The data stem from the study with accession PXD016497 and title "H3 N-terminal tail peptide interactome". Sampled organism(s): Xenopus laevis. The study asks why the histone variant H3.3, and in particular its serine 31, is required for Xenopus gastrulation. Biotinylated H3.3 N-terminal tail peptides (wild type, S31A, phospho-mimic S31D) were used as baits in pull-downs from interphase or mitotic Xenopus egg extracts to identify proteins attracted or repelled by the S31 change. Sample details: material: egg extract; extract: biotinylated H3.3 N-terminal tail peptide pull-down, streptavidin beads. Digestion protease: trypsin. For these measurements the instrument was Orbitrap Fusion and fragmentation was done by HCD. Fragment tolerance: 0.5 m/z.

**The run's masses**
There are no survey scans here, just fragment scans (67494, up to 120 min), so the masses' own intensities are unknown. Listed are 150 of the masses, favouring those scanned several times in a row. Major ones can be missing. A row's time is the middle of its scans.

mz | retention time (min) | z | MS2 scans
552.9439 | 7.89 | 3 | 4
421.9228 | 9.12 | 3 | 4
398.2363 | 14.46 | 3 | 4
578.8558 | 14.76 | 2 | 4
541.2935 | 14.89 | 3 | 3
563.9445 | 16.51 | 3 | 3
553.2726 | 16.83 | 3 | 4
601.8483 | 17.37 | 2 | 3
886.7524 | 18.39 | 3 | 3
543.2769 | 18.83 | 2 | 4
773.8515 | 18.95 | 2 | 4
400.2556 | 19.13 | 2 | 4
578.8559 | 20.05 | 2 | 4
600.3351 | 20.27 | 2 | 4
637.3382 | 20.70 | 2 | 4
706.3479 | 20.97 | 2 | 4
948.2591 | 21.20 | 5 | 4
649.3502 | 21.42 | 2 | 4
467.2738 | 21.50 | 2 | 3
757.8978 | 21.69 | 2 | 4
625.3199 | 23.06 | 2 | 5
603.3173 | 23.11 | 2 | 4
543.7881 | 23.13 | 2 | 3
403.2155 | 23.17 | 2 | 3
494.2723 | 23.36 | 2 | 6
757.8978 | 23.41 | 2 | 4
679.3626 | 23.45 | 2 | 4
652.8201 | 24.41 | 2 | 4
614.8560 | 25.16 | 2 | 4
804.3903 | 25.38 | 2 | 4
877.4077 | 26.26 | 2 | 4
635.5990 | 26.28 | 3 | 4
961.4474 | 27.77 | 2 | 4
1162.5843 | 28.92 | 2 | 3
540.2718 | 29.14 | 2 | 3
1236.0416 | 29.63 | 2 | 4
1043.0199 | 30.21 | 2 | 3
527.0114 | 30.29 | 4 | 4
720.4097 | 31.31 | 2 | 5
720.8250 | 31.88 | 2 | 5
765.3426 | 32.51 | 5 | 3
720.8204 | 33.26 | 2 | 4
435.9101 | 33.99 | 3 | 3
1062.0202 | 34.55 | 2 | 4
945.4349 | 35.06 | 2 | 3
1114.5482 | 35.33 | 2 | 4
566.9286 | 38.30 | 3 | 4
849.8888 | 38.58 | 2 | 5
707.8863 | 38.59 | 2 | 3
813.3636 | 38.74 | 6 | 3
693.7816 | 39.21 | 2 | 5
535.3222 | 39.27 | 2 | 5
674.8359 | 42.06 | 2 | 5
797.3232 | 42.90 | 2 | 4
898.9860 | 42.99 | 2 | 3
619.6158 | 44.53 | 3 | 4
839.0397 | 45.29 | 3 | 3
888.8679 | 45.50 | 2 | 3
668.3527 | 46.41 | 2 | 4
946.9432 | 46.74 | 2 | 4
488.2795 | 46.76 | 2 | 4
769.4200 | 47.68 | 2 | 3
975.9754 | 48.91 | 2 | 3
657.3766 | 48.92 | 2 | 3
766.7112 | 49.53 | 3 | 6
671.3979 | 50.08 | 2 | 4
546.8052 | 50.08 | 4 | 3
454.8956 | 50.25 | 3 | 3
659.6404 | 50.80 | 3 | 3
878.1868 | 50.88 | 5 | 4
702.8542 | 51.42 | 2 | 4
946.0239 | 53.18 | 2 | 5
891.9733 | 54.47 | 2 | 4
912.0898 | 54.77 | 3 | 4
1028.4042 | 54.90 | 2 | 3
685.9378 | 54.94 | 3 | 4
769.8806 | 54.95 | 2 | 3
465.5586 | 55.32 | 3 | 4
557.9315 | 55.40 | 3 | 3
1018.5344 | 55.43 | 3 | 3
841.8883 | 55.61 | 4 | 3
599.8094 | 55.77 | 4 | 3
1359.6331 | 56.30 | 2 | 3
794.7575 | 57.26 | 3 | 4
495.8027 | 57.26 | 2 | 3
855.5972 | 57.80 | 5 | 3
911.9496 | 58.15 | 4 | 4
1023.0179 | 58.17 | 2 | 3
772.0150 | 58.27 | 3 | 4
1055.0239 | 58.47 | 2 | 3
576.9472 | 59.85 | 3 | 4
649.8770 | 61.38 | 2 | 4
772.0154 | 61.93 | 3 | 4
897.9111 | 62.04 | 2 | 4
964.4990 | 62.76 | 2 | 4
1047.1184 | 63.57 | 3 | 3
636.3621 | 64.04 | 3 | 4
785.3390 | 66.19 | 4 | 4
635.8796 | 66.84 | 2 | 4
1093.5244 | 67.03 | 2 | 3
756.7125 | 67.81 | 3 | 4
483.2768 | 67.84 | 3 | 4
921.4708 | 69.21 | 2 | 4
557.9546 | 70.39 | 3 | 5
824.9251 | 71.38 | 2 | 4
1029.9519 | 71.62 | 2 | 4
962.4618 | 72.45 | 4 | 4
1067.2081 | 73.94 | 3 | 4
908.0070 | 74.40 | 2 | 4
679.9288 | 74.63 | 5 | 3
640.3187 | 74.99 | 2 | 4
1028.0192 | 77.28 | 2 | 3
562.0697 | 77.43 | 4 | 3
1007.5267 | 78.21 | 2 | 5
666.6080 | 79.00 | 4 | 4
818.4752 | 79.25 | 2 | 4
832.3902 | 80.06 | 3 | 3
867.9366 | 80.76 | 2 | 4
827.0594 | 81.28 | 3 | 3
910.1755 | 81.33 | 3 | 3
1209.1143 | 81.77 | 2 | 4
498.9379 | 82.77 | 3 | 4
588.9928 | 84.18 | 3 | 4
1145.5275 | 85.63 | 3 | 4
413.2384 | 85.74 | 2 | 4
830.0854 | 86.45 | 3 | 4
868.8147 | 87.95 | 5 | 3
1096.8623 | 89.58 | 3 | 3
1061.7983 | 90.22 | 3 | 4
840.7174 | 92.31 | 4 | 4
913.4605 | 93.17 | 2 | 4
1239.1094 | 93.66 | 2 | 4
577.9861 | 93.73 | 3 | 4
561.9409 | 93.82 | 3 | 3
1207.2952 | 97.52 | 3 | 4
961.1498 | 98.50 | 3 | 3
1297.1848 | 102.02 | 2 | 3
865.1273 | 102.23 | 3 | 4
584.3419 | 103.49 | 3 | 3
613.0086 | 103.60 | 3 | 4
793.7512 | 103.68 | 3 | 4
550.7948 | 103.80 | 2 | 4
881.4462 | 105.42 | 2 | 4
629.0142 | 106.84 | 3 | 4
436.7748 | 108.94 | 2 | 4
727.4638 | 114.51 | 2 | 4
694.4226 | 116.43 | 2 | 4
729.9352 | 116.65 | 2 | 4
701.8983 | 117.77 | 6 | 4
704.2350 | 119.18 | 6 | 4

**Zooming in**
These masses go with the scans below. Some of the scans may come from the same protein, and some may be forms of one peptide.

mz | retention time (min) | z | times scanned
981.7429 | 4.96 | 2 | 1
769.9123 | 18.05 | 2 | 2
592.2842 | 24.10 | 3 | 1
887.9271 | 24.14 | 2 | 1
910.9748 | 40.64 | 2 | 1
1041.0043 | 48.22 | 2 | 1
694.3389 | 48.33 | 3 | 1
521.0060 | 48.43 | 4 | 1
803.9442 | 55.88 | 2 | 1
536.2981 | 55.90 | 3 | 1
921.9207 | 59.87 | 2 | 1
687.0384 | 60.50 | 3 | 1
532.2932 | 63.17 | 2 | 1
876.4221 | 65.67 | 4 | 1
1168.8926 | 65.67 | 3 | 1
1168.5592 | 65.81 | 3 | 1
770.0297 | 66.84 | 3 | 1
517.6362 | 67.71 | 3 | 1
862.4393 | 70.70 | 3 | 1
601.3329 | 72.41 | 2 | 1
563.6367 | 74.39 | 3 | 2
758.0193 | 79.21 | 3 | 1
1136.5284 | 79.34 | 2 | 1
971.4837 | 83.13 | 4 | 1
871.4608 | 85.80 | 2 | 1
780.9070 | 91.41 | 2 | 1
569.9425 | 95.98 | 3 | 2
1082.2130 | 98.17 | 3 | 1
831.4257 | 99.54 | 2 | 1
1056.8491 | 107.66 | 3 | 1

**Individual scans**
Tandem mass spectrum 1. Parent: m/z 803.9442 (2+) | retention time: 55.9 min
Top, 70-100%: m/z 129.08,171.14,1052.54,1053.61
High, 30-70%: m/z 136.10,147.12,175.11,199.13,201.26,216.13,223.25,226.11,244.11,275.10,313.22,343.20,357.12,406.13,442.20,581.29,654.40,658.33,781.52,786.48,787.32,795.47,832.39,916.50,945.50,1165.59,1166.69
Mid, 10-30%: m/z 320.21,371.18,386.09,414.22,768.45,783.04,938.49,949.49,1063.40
Ranking: {"VVNEINIEDLHLAK": "very strong"}
Matched peaks:
- 129.08: y1-H2O
- 147.12: y1
- 171.14: a2
- 199.13: b2
- 313.22: b3 or y3-H2O
- 414.22: a4
- 442.20: b4
- 581.29: y5
- 938.49: y8
- 1052.54: y9
- 1165.59: y10
- 1166.69: y10 iso1

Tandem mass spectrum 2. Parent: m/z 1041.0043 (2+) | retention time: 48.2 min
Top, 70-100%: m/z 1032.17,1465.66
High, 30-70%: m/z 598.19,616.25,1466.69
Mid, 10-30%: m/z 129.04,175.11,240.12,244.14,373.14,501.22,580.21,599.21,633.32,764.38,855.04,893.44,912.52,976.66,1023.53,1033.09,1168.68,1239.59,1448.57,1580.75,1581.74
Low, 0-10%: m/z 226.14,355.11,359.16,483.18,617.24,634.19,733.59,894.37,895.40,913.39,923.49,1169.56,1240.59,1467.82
Ranking: {"EKDKDPEAQFEMPYVVR": "very strong"}
Matched peaks:
- 175.11: y1
- 240.12: b2-H2O
- 355.11: b3-H2O
- 373.14: b3 or y3
- 483.18: b4-H2O
- 501.22: b4
- 598.19: b5-H2O
- 616.25: b5
- 617.24: b5 iso1
- 633.32: y5
- 634.19: y5 iso1
- 733.59: y12++
- 764.38: y6
- 855.04: y14++ or b14++
- 893.44: y7
- 894.37: y7 iso1
- 895.40: b8-H2O
- 912.52: y15++
- 913.39: b8
- 976.66: y16++
- 1023.53: b9-H2O or y8-NH3
- 1032.17: p-H2O++
- 1168.68: y9
- 1169.56: y9 iso1
- 1239.59: y10
- 1240.59: y10 iso1
- 1448.57: b12
- 1465.66: y12
- 1466.69: y12 iso1
- 1580.75: y13
- 1581.74: y13 iso1

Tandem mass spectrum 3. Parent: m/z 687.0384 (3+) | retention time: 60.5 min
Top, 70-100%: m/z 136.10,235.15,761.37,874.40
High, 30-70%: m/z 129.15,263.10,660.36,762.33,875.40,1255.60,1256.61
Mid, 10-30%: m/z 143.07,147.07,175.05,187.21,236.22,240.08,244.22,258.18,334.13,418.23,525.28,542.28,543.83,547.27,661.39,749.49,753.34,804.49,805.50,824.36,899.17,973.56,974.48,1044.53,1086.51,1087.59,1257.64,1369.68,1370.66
Ranking: {"VYAVEKNPNAVITLEGWR": "very strong"}
Matched peaks:
- 136.10: Imm-Y
- 175.05: y1
- 235.15: a2
- 263.10: b2
- 334.13: b3
- 418.23: y3
- 543.83: b10++
- 547.27: y4
- 660.36: y5
- 661.39: y5 iso1
- 749.49: y13++
- 761.37: y6
- 762.33: y6 iso1
- 804.49: b7
- 874.40: y7
- 875.40: y7 iso1
- 899.17: y16++
- 973.56: y8
- 974.48: y8 iso1
- 1044.53: y9
- 1086.51: b10
- 1087.59: b10 iso1
- 1255.60: y11
- 1256.61: y11 iso1
- 1369.68: y12
- 1370.66: y12 iso1

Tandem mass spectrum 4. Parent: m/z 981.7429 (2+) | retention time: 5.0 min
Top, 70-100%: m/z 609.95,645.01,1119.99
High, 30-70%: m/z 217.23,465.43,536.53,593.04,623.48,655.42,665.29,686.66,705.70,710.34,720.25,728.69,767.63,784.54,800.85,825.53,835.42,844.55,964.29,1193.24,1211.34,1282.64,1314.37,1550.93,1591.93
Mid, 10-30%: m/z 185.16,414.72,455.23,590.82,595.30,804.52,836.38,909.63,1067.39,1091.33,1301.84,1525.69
Ranking: unknown

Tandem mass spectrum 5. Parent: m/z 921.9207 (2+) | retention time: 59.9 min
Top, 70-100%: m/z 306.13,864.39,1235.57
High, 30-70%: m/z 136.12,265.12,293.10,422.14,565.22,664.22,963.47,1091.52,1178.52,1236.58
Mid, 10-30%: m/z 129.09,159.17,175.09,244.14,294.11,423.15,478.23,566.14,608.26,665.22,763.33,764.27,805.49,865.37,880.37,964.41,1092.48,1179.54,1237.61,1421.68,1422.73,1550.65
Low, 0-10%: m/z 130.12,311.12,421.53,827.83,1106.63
Ranking: {"YEEWGSQVTVVSGDMR": "very strong"}
Matched peaks:
- 159.17: Imm-W
- 175.09: y1
- 265.12: a2
- 293.10: b2
- 306.13: y2
- 422.14: b3
- 423.15: b3 iso1
- 478.23: y4
- 565.22: y5
- 566.14: y5 iso1
- 608.26: b4
- 664.22: y6
- 665.22: b5
- 763.33: y7
- 764.27: y7 iso1
- 864.39: y8
- 865.37: y8 iso1
- 880.37: b7
- 963.47: y9
- 964.41: y9 iso1
- 1091.52: y10
- 1092.48: y10 iso1
- 1178.52: y11
- 1179.54: b10
- 1235.57: y12
- 1236.58: y12 iso1
- 1421.68: y13
- 1422.73: y13 iso1
- 1550.65: y14

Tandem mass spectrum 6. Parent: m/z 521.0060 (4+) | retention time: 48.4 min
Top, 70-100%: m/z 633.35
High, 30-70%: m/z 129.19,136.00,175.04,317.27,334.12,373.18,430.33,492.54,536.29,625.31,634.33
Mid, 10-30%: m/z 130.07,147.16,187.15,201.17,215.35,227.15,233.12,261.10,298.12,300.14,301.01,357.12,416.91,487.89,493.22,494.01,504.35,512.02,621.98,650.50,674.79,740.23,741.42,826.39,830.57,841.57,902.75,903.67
Ranking: {"EKDKDPEAQFEMPYVVR": "strong"}
Matched peaks:
- 136.00: Imm-Y
- 175.04: y1
- 187.15: b3++ or y3++
- 317.27: y5++
- 357.12: b6++
- 373.18: y3 or b3
- 536.29: y4
- 633.35: y5
- 634.33: y5 iso1
- 650.50: b11-H2O++

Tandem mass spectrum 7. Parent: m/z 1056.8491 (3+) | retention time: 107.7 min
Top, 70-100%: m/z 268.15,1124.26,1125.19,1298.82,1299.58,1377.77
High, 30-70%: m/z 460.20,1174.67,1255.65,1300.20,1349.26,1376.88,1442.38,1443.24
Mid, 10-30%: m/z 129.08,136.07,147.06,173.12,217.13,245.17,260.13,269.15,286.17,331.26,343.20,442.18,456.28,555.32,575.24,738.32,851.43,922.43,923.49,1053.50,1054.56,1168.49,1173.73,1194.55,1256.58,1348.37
Ranking: {"ATIMGVSYVPFREDVSTFDMALYDEALK": "very strong"}
Matched peaks:
- 129.08: y1-H2O
- 136.07: Imm-Y
- 147.06: y1
- 173.12: b2
- 260.13: y2
- 268.15: b3-H2O
- 286.17: b3
- 331.26: y3
- 442.18: y4-H2O
- 456.28: b5-H2O
- 460.20: y4
- 555.32: b6-H2O
- 575.24: y5
- 738.32: y6
- 851.43: y7
- 922.43: y8 or b9
- 1053.50: y9
- 1054.56: y9 iso1
- 1124.26: y19++ or b20++
- 1168.49: y10
- 1173.73: y20++
- 1298.82: y22++
- 1348.37: y23++
- 1376.88: y24++
- 1442.38: y25++

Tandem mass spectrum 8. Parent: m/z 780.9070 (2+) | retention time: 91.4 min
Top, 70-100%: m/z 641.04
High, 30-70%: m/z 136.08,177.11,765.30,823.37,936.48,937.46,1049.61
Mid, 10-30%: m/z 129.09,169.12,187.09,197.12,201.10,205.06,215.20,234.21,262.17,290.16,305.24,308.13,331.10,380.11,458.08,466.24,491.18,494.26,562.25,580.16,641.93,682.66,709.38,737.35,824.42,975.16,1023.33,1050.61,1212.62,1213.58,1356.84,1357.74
Ranking: {"GFGSYLLNFASVASK": "very strong"}
Matched peaks:
- 129.09: y1-H2O
- 136.08: Imm-Y
- 177.11: a2
- 187.09: b2-H2O
- 205.06: b2
- 234.21: y2
- 262.17: b3
- 305.24: y3
- 331.10: b4-H2O
- 491.18: y5
- 494.26: b5-H2O
- 562.25: y6
- 709.38: y7
- 823.37: y8
- 824.42: y8 iso1
- 936.48: y9
- 937.46: y9 iso1
- 1049.61: y10
- 1050.61: y10 iso1
- 1212.62: y11
- 1213.58: y11 iso1
- 1356.84: y13
- 1357.74: y13 iso1

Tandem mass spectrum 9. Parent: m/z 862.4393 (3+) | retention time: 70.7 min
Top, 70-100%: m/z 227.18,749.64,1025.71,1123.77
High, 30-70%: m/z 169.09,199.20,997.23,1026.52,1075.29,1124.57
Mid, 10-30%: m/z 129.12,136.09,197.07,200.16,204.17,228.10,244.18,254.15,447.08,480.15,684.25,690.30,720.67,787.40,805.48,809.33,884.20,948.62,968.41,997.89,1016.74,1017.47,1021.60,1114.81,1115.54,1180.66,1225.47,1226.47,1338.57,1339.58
Ranking: {"LILPVGPEGGSQVLEQYDKDNEGK": "very strong"}
Matched peaks:
- 129.12: y1-H2O
- 136.09: Imm-Y
- 199.20: a2
- 204.17: y2
- 227.18: b2
- 447.08: y4
- 480.15: y12+++
- 684.25: y19+++
- 690.30: y6
- 749.64: y21+++
- 787.40: y7-H2O or y22+++
- 805.48: y7
- 809.33: b16++
- 884.20: y16++
- 948.62: b18++ or y17++
- 968.41: y8
- 997.23: y18++
- 1025.71: y19++
- 1075.29: y20++
- 1123.77: y21++
- 1225.47: y10
- 1226.47: y10 iso1
- 1338.57: y11
- 1339.58: y11 iso1

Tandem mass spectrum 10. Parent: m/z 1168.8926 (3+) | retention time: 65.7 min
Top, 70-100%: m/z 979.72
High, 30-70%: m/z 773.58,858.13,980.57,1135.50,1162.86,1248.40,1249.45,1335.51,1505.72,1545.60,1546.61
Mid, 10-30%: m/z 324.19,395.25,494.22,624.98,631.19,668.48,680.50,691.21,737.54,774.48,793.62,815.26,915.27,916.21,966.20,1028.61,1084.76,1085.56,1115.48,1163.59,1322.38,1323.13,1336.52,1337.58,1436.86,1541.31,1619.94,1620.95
Ranking: {"VPLLAHNDLRDDLIENEPISPSEEDNSGEER at M+2": "weak", "VPLLAHN[+0.9840]DLRDDLIENEPISPSEEDNSGEER at M+1": "very weak", "VPLLAHNDLRDDLIEN[+0.9840]EPISPSEEDNSGEER at M+1": "very weak"}
Matched peaks under the best match:
- 395.25: a4
- 494.22: b5
- 624.98: y11++
- 631.19: b6
- 668.48: y12++
- 680.50: b12++
- 691.21: y6
- 773.58: y14++
- 793.62: b14++
- 858.13: b15++
- 915.27: b16++
- 979.72: b17++
- 1084.76: b19++
- 1135.50: y30+++
- 1248.40: y11
- 1249.45: y11 iso1
- 1322.38: y23++
- 1335.51: y12
- 1336.52: y12 iso1
- 1436.86: y25++
- 1545.60: y14

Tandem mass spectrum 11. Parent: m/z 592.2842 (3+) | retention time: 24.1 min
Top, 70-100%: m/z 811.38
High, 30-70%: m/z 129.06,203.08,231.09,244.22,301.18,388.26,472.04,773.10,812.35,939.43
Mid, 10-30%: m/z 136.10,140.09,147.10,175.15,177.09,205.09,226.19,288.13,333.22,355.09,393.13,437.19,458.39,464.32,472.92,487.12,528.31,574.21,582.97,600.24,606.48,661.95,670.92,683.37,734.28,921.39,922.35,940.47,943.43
Ranking: {"TEGFESGKQPNYYVR": "very strong"}
Matched peaks:
- 136.10: Imm-Y
- 175.15: y1
- 203.08: a2
- 231.09: b2
- 288.13: b3
- 355.09: b7++
- 437.19: y3
- 600.24: y4
- 606.48: y10++
- 661.95: y11-H2O++
- 670.92: y11++
- 773.10: y13++
- 811.38: y6
- 812.35: y6 iso1
- 939.43: y7
- 940.47: y7 iso1

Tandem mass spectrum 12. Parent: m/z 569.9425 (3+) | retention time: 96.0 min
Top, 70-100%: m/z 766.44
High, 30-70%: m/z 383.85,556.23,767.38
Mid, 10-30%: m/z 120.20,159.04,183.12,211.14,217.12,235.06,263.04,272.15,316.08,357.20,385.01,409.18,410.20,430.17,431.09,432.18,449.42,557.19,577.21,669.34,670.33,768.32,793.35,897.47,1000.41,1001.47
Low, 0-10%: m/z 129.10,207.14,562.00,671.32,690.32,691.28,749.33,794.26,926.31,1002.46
Ranking: {"QGFDFLCMPIFHPR": "very strong"}
Matched peaks:
- 272.15: y2
- 316.08: b3-NH3
- 383.85: y6++
- 409.18: y3
- 430.17: b4-H2O
- 431.09: b4-NH3
- 432.18: b4-NH3 iso1
- 449.42: y7++
- 556.23: y4
- 577.21: b5-H2O or b10++
- 669.34: y5
- 690.32: b6-H2O
- 749.33: y6-NH3
- 766.44: y6
- 897.47: y7
- 1000.41: y8

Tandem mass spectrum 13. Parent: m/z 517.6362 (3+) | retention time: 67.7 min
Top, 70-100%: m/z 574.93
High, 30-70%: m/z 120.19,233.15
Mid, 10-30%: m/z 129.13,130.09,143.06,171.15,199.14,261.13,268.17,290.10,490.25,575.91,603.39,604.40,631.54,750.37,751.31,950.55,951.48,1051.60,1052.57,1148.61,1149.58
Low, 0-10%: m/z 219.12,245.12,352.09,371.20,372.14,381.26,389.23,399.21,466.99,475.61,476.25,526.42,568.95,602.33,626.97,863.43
Ranking: {"AAFLPTSIFLTNKK": "weak", "AAFLPTSLFLTNKK": "weak"}
Matched peaks under the best match:
- 120.19: Imm-F
- 143.06: b2
- 290.10: b3
- 371.20: y3-H2O
- 389.23: y3
- 466.99: y8-H2O++
- 475.61: y8++
- 490.25: y4
- 526.42: y9++
- 574.93: y10++
- 603.39: y5
- 631.54: y11++
- 750.37: y6
- 751.31: y6 iso1
- 863.43: y7
- 950.55: y8
- 951.48: y8 iso1
- 1051.60: y9
- 1052.57: y9 iso1
- 1148.61: y10
- 1149.58: y10 iso1

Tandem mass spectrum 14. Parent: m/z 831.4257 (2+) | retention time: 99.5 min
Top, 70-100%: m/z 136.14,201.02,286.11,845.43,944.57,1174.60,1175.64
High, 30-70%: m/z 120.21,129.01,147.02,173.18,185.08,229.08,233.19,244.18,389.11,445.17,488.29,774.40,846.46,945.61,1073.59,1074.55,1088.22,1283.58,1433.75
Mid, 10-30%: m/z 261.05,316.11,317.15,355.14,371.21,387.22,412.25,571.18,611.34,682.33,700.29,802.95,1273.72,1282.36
Ranking: {"DLGCVTEVADTLGAVAK": "very strong"}
Matched peaks:
- 129.01: y1-H2O
- 147.02: y1
- 201.02: a2
- 229.08: b2
- 286.11: b3
- 317.15: y3
- 371.21: y4-NH3 or b4-H2O
- 389.11: b4
- 445.17: y5
- 488.29: b5
- 571.18: b6-H2O
- 700.29: b7-H2O
- 774.40: y8
- 845.43: y9
- 846.46: y9 iso1
- 944.57: y10
- 945.61: y10 iso1
- 1073.59: y11
- 1074.55: y11 iso1
- 1174.60: y12
- 1175.64: y12 iso1
- 1273.72: y13
- 1433.75: y15

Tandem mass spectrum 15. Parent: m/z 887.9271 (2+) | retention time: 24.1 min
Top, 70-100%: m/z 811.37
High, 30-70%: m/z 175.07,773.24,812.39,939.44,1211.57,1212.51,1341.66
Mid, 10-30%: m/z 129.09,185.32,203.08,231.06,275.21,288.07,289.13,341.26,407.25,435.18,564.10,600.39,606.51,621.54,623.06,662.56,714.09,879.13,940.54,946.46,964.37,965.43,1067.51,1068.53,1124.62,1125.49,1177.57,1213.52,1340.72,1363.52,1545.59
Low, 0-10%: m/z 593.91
The same neutral mass as scan 11, in a different charge state and at about the same time. Shared peaks include that scan's b2, b3, y1, y4, y6, y7, y10++ and y13++.
Ranking: {"TEGFESGKQPNYYVR": "very strong"}
Matched peaks:
- 175.07: y1
- 203.08: a2
- 231.06: b2
- 288.07: b3
- 407.25: a4
- 435.18: b4
- 564.10: b5
- 600.39: y4
- 606.51: y10++
- 773.24: y13++
- 811.37: y6
- 812.39: y6 iso1
- 879.13: p-H2O++
- 939.44: y7
- 940.54: y7 iso1
- 946.46: b9-H2O
- 964.37: b9
- 1067.51: y8
- 1124.62: y9
- 1211.57: y10
- 1340.72: y11

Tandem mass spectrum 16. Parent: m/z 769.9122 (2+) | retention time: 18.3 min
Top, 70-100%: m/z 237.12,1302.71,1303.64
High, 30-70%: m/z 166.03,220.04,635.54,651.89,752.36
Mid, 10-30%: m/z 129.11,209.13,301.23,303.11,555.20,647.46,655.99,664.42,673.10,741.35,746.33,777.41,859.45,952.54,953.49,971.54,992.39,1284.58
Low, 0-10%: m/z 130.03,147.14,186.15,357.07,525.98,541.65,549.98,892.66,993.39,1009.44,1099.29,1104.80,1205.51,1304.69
Ranking: {"VHPTGTSIVLSDGAGK": "strong"}
Matched peaks:
- 129.11: y1-H2O
- 147.14: y1
- 186.15: y2-H2O
- 209.13: a2
- 237.12: b2
- 647.46: y7
- 651.89: y14++
- 746.33: y8
- 859.45: y9
- 892.66: b9
- 1205.51: y13
- 1284.58: y14-H2O
- 1302.71: y14
- 1303.64: y14 iso1

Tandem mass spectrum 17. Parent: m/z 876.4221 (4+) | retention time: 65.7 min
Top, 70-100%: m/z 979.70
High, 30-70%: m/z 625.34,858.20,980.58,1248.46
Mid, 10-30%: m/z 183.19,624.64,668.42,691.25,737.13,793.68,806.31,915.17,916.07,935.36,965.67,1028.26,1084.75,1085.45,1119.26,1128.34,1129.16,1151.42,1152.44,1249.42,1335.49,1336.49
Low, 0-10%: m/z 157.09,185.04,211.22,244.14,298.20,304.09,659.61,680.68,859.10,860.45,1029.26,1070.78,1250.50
Ranking: {"VPLLAHNDLRDDLIENEPISPSEEDNSGEER": "very strong"}
Matched peaks:
- 157.09: y1-H2O
- 304.09: y2
- 624.64: y11++
- 668.42: y12++
- 680.68: b12++
- 691.25: y6
- 737.13: b13++
- 793.68: b14++
- 806.31: y7
- 858.20: b15++
- 860.45: b8
- 915.17: b16++
- 935.36: y8
- 979.70: b17++
- 1028.26: b18++
- 1084.75: b19++
- 1119.26: b20-H2O++
- 1128.34: b20++
- 1151.42: y10
- 1152.44: y10 iso1
- 1248.46: y11
- 1249.42: y11 iso1
- 1335.49: y12
- 1336.49: y12 iso1

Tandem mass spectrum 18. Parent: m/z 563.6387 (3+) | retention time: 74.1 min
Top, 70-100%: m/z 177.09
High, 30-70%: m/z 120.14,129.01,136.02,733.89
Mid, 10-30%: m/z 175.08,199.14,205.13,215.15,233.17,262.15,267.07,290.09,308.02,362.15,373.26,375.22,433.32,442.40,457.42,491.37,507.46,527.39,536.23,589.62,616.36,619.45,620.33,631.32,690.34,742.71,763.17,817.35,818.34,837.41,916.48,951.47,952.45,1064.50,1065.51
Relative to scan 8, this peptide measures about 128.09 Da heavier. Shared peaks include that scan's b2 and b3. Moved by the same mass: scan 8's y2 to 362.15 (y3 here), y3 to 433.32 (y4 here), y5 to 619.45 (y6 here), y6 to 690.34 (y7 here), y7 to 837.41 (y8 here).
Ranking: {"GFGSYLLNFASVASKK": "very strong"}
Matched peaks:
- 120.14: Imm-F
- 129.01: y1-H2O
- 136.02: Imm-Y
- 177.09: a2
- 205.13: b2
- 262.15: b3
- 362.15: y3
- 433.32: y4
- 491.37: b9-H2O++
- 536.23: b10++
- 589.62: y11++
- 619.45: y6
- 690.34: y7
- 733.89: y14-H2O++
- 742.71: y14++
- 837.41: y8
- 951.47: y9
- 952.45: y9 iso1
- 1064.50: y10
- 1065.51: y10 iso1

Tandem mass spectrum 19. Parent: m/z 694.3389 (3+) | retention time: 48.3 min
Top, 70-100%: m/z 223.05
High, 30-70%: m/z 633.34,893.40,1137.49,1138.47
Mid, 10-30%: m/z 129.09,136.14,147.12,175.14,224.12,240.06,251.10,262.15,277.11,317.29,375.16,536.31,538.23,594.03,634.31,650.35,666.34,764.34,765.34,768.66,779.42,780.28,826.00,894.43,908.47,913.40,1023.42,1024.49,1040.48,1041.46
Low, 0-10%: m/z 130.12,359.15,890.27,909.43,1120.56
Same neutral mass as scan 6, at another charge and at about the same time. Shared peaks include that scan's y1, y4, y5 and y5++.
Ranking: {"EKDKDPEAQFEMPYVVR": "very strong"}
Matched peaks:
- 136.14: Imm-Y
- 175.14: y1
- 240.06: b2-H2O
- 251.10: b4++
- 317.29: y5++
- 536.31: y4
- 633.34: y5
- 634.31: y5 iso1
- 650.35: b11-H2O++
- 764.34: y6
- 765.34: y6 iso1
- 893.40: y7
- 894.43: y7 iso1
- 913.40: b8
- 1023.42: b9-H2O or y8-NH3
- 1040.48: y8

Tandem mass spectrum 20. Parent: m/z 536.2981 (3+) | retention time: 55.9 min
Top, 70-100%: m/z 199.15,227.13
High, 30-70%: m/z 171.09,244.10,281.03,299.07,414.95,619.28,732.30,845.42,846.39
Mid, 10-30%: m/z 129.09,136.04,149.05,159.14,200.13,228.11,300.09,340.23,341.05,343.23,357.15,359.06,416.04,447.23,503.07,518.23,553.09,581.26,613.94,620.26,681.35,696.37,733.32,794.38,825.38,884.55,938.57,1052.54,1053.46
Same neutral mass as scan 1, in a different charge state and at about the same time. Shared peaks include scan 1's b2, y5, y8 and y9.
Ranking: {"VVNEINIEDLHLAK": "strong"}
Matched peaks:
- 129.09: y1-H2O
- 171.09: a2
- 199.15: b2
- 447.23: b8-H2O++
- 581.26: y5
- 696.37: y6
- 825.38: y7
- 938.57: y8
- 1052.54: y9
- 1053.46: y9 iso1

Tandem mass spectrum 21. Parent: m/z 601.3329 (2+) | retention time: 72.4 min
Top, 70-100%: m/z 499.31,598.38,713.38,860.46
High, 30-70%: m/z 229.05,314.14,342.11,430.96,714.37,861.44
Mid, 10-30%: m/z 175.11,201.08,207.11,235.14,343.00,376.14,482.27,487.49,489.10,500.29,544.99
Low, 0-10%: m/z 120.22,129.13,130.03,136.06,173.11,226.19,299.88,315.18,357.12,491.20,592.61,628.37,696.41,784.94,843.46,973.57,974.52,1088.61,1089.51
Ranking: {"[+42.0106]-ADLFDVPKVR": "very strong"}
Matched peaks:
- 120.22: Imm-F
- 175.11: y1
- 201.08: a2
- 229.05: b2
- 299.88: y5++
- 314.14: a3
- 342.11: b3
- 357.12: y6++
- 430.96: y7++
- 482.27: y4-NH3
- 487.49: y8++
- 489.10: b4
- 499.31: y4
- 500.29: y4 iso1
- 544.99: y9++
- 598.38: y5
- 696.41: y6-NH3
- 713.38: y6
- 714.37: y6 iso1
- 843.46: y7-NH3
- 860.46: y7
- 861.44: y7 iso1
- 973.57: y8
- 1088.61: y9

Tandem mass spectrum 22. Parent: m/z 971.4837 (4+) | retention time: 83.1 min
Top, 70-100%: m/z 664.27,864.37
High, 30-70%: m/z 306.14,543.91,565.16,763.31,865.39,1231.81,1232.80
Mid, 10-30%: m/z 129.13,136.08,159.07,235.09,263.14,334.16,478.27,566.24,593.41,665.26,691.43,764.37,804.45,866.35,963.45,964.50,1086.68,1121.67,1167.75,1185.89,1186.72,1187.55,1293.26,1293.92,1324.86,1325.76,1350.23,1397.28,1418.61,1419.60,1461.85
Against scan 3, the neutral mass is about 1823.81 Da heavier. Recurring here: that scan's b2, b3, b7 and b10++.
Ranking: {"VYAVEKNPNAVITLEGWRYEEWGSQVTVVSGDMR": "strong"}
Matched peaks:
- 136.08: Imm-Y
- 159.07: Imm-W
- 235.09: a2
- 263.14: b2
- 306.14: y2
- 334.16: b3
- 478.27: y4
- 543.91: b10++
- 565.16: y5
- 566.24: y5 iso1
- 593.41: b11++
- 664.27: y6
- 665.26: y6 iso1
- 763.31: y7
- 764.37: y7 iso1
- 804.45: b7
- 864.37: y8
- 865.39: y8 iso1
- 963.45: y9
- 964.50: y9 iso1
- 1121.67: y19++
- 1185.89: y20++
- 1231.81: b21++
- 1293.26: y22++
- 1324.86: b22++

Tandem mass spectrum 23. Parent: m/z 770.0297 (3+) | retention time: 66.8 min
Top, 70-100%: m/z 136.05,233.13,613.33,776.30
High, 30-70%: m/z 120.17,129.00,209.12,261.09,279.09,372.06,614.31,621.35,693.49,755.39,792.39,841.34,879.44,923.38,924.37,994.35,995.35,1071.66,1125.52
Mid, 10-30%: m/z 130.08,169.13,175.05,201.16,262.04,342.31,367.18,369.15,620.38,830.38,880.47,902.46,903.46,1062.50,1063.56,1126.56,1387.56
Ranking: {"AHYIQYFPYMDSPQSIGYK": "very strong"}
Matched peaks:
- 120.17: Imm-F
- 129.00: y1-H2O
- 136.05: Imm-Y
- 209.12: b2
- 367.18: y3
- 372.06: b3
- 613.33: b5
- 614.31: b5 iso1
- 693.49: y12++
- 776.30: b6
- 792.39: y7
- 879.44: y8
- 880.47: y8 iso1
- 903.46: y15-H2O++
- 923.38: b7
- 924.37: b7 iso1
- 994.35: y9
- 995.35: y9 iso1
- 1125.52: y10
- 1126.56: y10 iso1

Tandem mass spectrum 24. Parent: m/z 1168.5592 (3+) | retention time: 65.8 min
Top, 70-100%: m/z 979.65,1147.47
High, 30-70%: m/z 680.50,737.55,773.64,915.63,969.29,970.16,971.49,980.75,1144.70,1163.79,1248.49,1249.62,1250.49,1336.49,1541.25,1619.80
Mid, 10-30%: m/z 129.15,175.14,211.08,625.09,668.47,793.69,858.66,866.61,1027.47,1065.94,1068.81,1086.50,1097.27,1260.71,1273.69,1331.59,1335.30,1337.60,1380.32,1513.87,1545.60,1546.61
Ranking: {"VPLLAHNDLRDDLIENEPISPSEEDNSGEER at M+1": "very weak", "VPLLAHN[+0.9840]DLRDDLIENEPISPSEEDNSGEER": "very weak", "VPLLAHNDLRDDLIEN[+0.9840]EPISPSEEDNSGEER": "very weak"}
Matched peaks under the best match:
- 175.14: y1
- 625.09: y11++
- 668.47: y12++
- 680.50: b12++
- 773.64: y14++
- 793.69: b14++
- 979.65: b17++
- 1027.47: y27+++
- 1248.49: y11
- 1331.59: a12
- 1335.30: y12
- 1545.60: y14
- 1546.61: y14 iso1

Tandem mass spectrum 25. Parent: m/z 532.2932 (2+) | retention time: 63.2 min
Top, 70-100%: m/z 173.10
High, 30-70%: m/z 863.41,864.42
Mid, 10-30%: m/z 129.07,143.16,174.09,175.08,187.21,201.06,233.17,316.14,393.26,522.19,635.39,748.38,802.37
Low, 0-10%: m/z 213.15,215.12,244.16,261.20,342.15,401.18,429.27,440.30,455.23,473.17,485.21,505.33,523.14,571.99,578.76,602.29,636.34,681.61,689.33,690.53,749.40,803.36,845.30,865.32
Ranking: {"TVDLIEFAR": "very strong"}
Matched peaks:
- 173.10: a2
- 175.08: y1
- 201.06: b2
- 316.14: b3
- 393.26: y3
- 401.18: a4
- 429.27: b4
- 505.33: y4-NH3
- 522.19: y4
- 523.14: y4 iso1
- 635.39: y5
- 636.34: y5 iso1
- 748.38: y6
- 749.40: y6 iso1
- 863.41: y7
- 864.42: y7 iso1

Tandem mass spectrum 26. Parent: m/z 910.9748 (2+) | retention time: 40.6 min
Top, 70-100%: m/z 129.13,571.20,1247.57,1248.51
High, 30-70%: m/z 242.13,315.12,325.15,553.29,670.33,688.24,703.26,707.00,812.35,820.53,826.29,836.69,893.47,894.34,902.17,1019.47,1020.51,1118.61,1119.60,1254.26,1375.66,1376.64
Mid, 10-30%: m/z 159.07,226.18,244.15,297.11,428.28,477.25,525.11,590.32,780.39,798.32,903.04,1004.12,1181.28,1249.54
Ranking: {"SASSLKEVSDNLLTNSR": "moderate", "SASSLKEVSDNILTNSR": "very weak"}
Matched peaks under the best match:
- 159.07: b2
- 244.15: y2-H2O
- 315.12: b4-H2O
- 428.28: b5-H2O
- 477.25: y4
- 590.32: y5
- 688.24: y12++
- 703.26: b7 or y6
- 780.39: b15++
- 902.17: p-H2O++
- 1019.47: y9
- 1118.61: y10
- 1119.60: y10 iso1
- 1247.57: y11
- 1375.66: y12
- 1376.64: y12 iso1

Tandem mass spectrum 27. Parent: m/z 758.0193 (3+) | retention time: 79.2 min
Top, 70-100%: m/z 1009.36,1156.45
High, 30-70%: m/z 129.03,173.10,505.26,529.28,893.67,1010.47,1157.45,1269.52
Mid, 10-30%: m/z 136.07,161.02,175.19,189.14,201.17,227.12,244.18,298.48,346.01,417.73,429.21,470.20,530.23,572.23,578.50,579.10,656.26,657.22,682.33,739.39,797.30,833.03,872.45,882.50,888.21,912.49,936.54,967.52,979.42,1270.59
Ranking: {"TSGSVDDDLIIFPDDCEFKR": "strong"}
Matched peaks:
- 161.02: a2
- 175.19: y1
- 189.14: b2
- 505.26: y8++
- 682.33: y5
- 739.39: y12-H2O++
- 797.30: y6
- 1009.36: y8
- 1010.47: y8 iso1
- 1156.45: y9
- 1157.45: y9 iso1
- 1269.52: y10
- 1270.59: y10 iso1

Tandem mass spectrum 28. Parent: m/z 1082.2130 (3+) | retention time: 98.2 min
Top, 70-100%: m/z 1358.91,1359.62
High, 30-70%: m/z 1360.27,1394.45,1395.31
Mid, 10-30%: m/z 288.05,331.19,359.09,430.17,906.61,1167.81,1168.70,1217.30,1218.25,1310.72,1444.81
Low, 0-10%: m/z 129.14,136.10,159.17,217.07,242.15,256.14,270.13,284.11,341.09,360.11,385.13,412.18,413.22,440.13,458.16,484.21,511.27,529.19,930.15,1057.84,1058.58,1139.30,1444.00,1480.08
Ranking: {"SEAAVAPWVGYNEEETIQQQILALSADRR": "strong"}
Matched peaks:
- 136.10: Imm-Y
- 159.17: Imm-W
- 217.07: b2
- 270.13: b3-H2O
- 288.05: b3
- 331.19: y2
- 341.09: b4-H2O
- 359.09: b4
- 360.11: b4 iso1
- 430.17: a5
- 440.13: b5-H2O
- 458.16: b5
- 511.27: b6-H2O
- 529.19: b6
- 1057.84: y18++
- 1139.30: y19++
- 1167.81: y20++
- 1217.30: y21++
- 1358.91: y23++
- 1394.45: y24++
- 1444.00: y25++

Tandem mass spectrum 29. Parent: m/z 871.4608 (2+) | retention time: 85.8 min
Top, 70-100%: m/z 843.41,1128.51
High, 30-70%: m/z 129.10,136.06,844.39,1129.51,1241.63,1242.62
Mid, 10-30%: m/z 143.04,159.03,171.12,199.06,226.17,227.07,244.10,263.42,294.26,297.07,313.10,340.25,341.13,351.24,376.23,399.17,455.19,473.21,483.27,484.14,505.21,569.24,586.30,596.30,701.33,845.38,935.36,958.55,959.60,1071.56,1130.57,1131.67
Ranking: {"GLGSWLGLDPQLETQK": "very strong"}
Matched peaks:
- 129.10: y1-H2O
- 143.04: a2
- 159.03: Imm-W
- 171.12: b2
- 297.07: b4-H2O
- 376.23: y3
- 473.21: a5
- 483.27: b5-H2O
- 505.21: y4
- 586.30: a6
- 596.30: b6-H2O
- 843.41: y7
- 844.39: y7 iso1
- 958.55: y8
- 959.60: y8 iso1
- 1071.56: y9
- 1128.51: y10
- 1129.51: y10 iso1
- 1241.63: y11
- 1242.62: y11 iso1

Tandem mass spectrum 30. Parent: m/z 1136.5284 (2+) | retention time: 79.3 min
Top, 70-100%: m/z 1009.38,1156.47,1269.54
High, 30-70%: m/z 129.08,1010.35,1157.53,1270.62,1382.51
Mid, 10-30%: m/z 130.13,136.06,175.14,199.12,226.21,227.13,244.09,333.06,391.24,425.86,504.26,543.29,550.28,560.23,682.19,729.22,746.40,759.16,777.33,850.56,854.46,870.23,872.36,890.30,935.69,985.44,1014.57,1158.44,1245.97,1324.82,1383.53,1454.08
The same neutral mass as scan 27, in a different charge state and at about the same time. The peaks in common include scan 27's y1, y5, y8, y9 and y10.
Ranking: {"TSGSVDDDLIIFPDDCEFKR": "strong"}
Matched peaks:
- 175.14: y1
- 333.06: b4
- 682.19: y5
- 759.16: b8-H2O
- 777.33: b8
- 854.46: y14-H2O++
- 872.36: b9-H2O
- 890.30: b9
- 985.44: b10-H2O
- 1009.38: y8
- 1010.35: y8 iso1
- 1156.47: y9
- 1157.53: y9 iso1
- 1269.54: y10
- 1270.62: y10 iso1
- 1382.51: y11
- 1383.53: y11 iso1

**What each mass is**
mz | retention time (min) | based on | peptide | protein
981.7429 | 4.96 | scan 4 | unlabelled | -
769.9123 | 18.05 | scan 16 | VHPTGTSIVLSDGAGK | rpa3.L
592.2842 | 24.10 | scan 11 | TEGFESGKQPNYYVR | plin2.S
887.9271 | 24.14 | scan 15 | TEGFESGKQPNYYVR | plin2.S
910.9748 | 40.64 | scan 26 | SASSLKEVSDNLLTNSR (I or L uncertain) | plin2.S
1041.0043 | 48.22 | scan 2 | EKDKDPEAQFEMPYVVR | Protein arginine N-methyltransferase 5 (Q5U491)
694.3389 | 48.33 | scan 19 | EKDKDPEAQFEMPYVVR | Protein arginine N-methyltransferase 5 (Q5U491)
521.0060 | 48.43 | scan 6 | EKDKDPEAQFEMPYVVR | Protein arginine N-methyltransferase 5 (Q5U491)
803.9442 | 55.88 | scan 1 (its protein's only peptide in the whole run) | VVNEINIEDLHLAK | cisd2-a (or a close relative) (rests on one peptide)
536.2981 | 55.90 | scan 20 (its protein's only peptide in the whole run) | VVNEINIEDLHLAK | cisd2-a (or a close relative) (rests on one peptide)
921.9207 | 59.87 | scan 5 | YEEWGSQVTVVSGDMR | Protein arginine N-methyltransferase 5 (Q5U491)
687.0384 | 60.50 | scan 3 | VYAVEKNPNAVITLEGWR | Protein arginine N-methyltransferase 5 (Q5U491)
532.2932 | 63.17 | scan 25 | TVDLIEFAR | plin2.S
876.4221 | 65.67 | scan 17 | VPLLAHNDLRDDLIENEPISPSEEDNSGEER | Protein arginine N-methyltransferase 5 (Q5U491)
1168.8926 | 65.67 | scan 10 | VPLLAHNDLRDDLIENEPISPSEEDNSGEER at M+2 (uncertain) | Protein arginine N-methyltransferase 5 (Q5U491)
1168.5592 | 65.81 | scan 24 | VPLLAHNDLRDDLIENEPISPSEEDNSGEER at M+1 (only a guess) | Protein arginine N-methyltransferase 5 (Q5U491), if the peptide is right
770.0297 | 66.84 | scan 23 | AHYIQYFPYMDSPQSIGYK | Protein-L-isoaspartate O-methyltransferase (A0A1L8FB13)
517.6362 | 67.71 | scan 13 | AAFLPTSIFLTNKK (I or L uncertain) | Protein arginine N-methyltransferase 5 (Q5U491)
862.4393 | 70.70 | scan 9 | LILPVGPEGGSQVLEQYDKDNEGK | Protein-L-isoaspartate O-methyltransferase (A0A1L8FB13)
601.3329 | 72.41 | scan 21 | [+42.0106]-ADLFDVPKVR | rpa3.L
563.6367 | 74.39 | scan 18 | GFGSYLLNFASVASKK | syap1.S
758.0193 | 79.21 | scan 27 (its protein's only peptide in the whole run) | TSGSVDDDLIIFPDDCEFKR | adrm1-b (rests on one peptide)
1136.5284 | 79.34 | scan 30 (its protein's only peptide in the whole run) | TSGSVDDDLIIFPDDCEFKR | adrm1-b (rests on one peptide)
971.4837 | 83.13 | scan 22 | VYAVEKNPNAVITLEGWRYEEWGSQVTVVSGDMR | Protein arginine N-methyltransferase 5 (Q5U491)
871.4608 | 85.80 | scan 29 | GLGSWLGLDPQLETQK | syap1.S
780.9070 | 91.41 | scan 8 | GFGSYLLNFASVASK | syap1.S
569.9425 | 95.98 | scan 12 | QGFDFLCMPIFHPR | Protein arginine N-methyltransferase 5 (Q5U491)
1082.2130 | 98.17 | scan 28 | SEAAVAPWVGYNEEETIQQQILALSADRR | syap1.S
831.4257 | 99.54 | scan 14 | DLGCVTEVADTLGAVAK | Protein arginine N-methyltransferase 5 (Q5U491)
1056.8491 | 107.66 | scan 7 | ATIMGVSYVPFREDVSTFDMALYDEALK | rpa3.L

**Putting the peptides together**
- Scans 2, 3, 5, 6, 10, 12, 13, 14, 17, 19 and 22: 8 peptides of Protein arginine N-methyltransferase 5 (LOC495515, Q5U491). These scans cover residues 12-42, 148-178, 222-235, 382-415 and 483-499 of its 631 residues. Scan 24 may belong here too.
- Scans 7, 16 and 21: 3 peptides of LOC495401 protein (rpa3.L, Q5U510). These scans cover residues 2-11, 34-49 and 77-104 of its 121 residues.
- Scans 8, 18, 28 and 29: 4 peptides of Synapse-associated protein 1 (syap1.S, Q7ZYD8). These scans cover residues 4-19, 69-84 and 133-161 of its 364 residues.
- Scans 9 and 23: 2 peptides of Protein-L-isoaspartate O-methyltransferase (XB5997770.L, A0A1L8FB13). These scans cover residues 74-92 and 215-238 of its 264 residues.
- Scans 11, 15, 25 and 26: 3 peptides of Perilipin (plin2.S, A0A8J1LRV4). These scans cover residues 188-202, 239-247 and 335-351 of its 421 residues.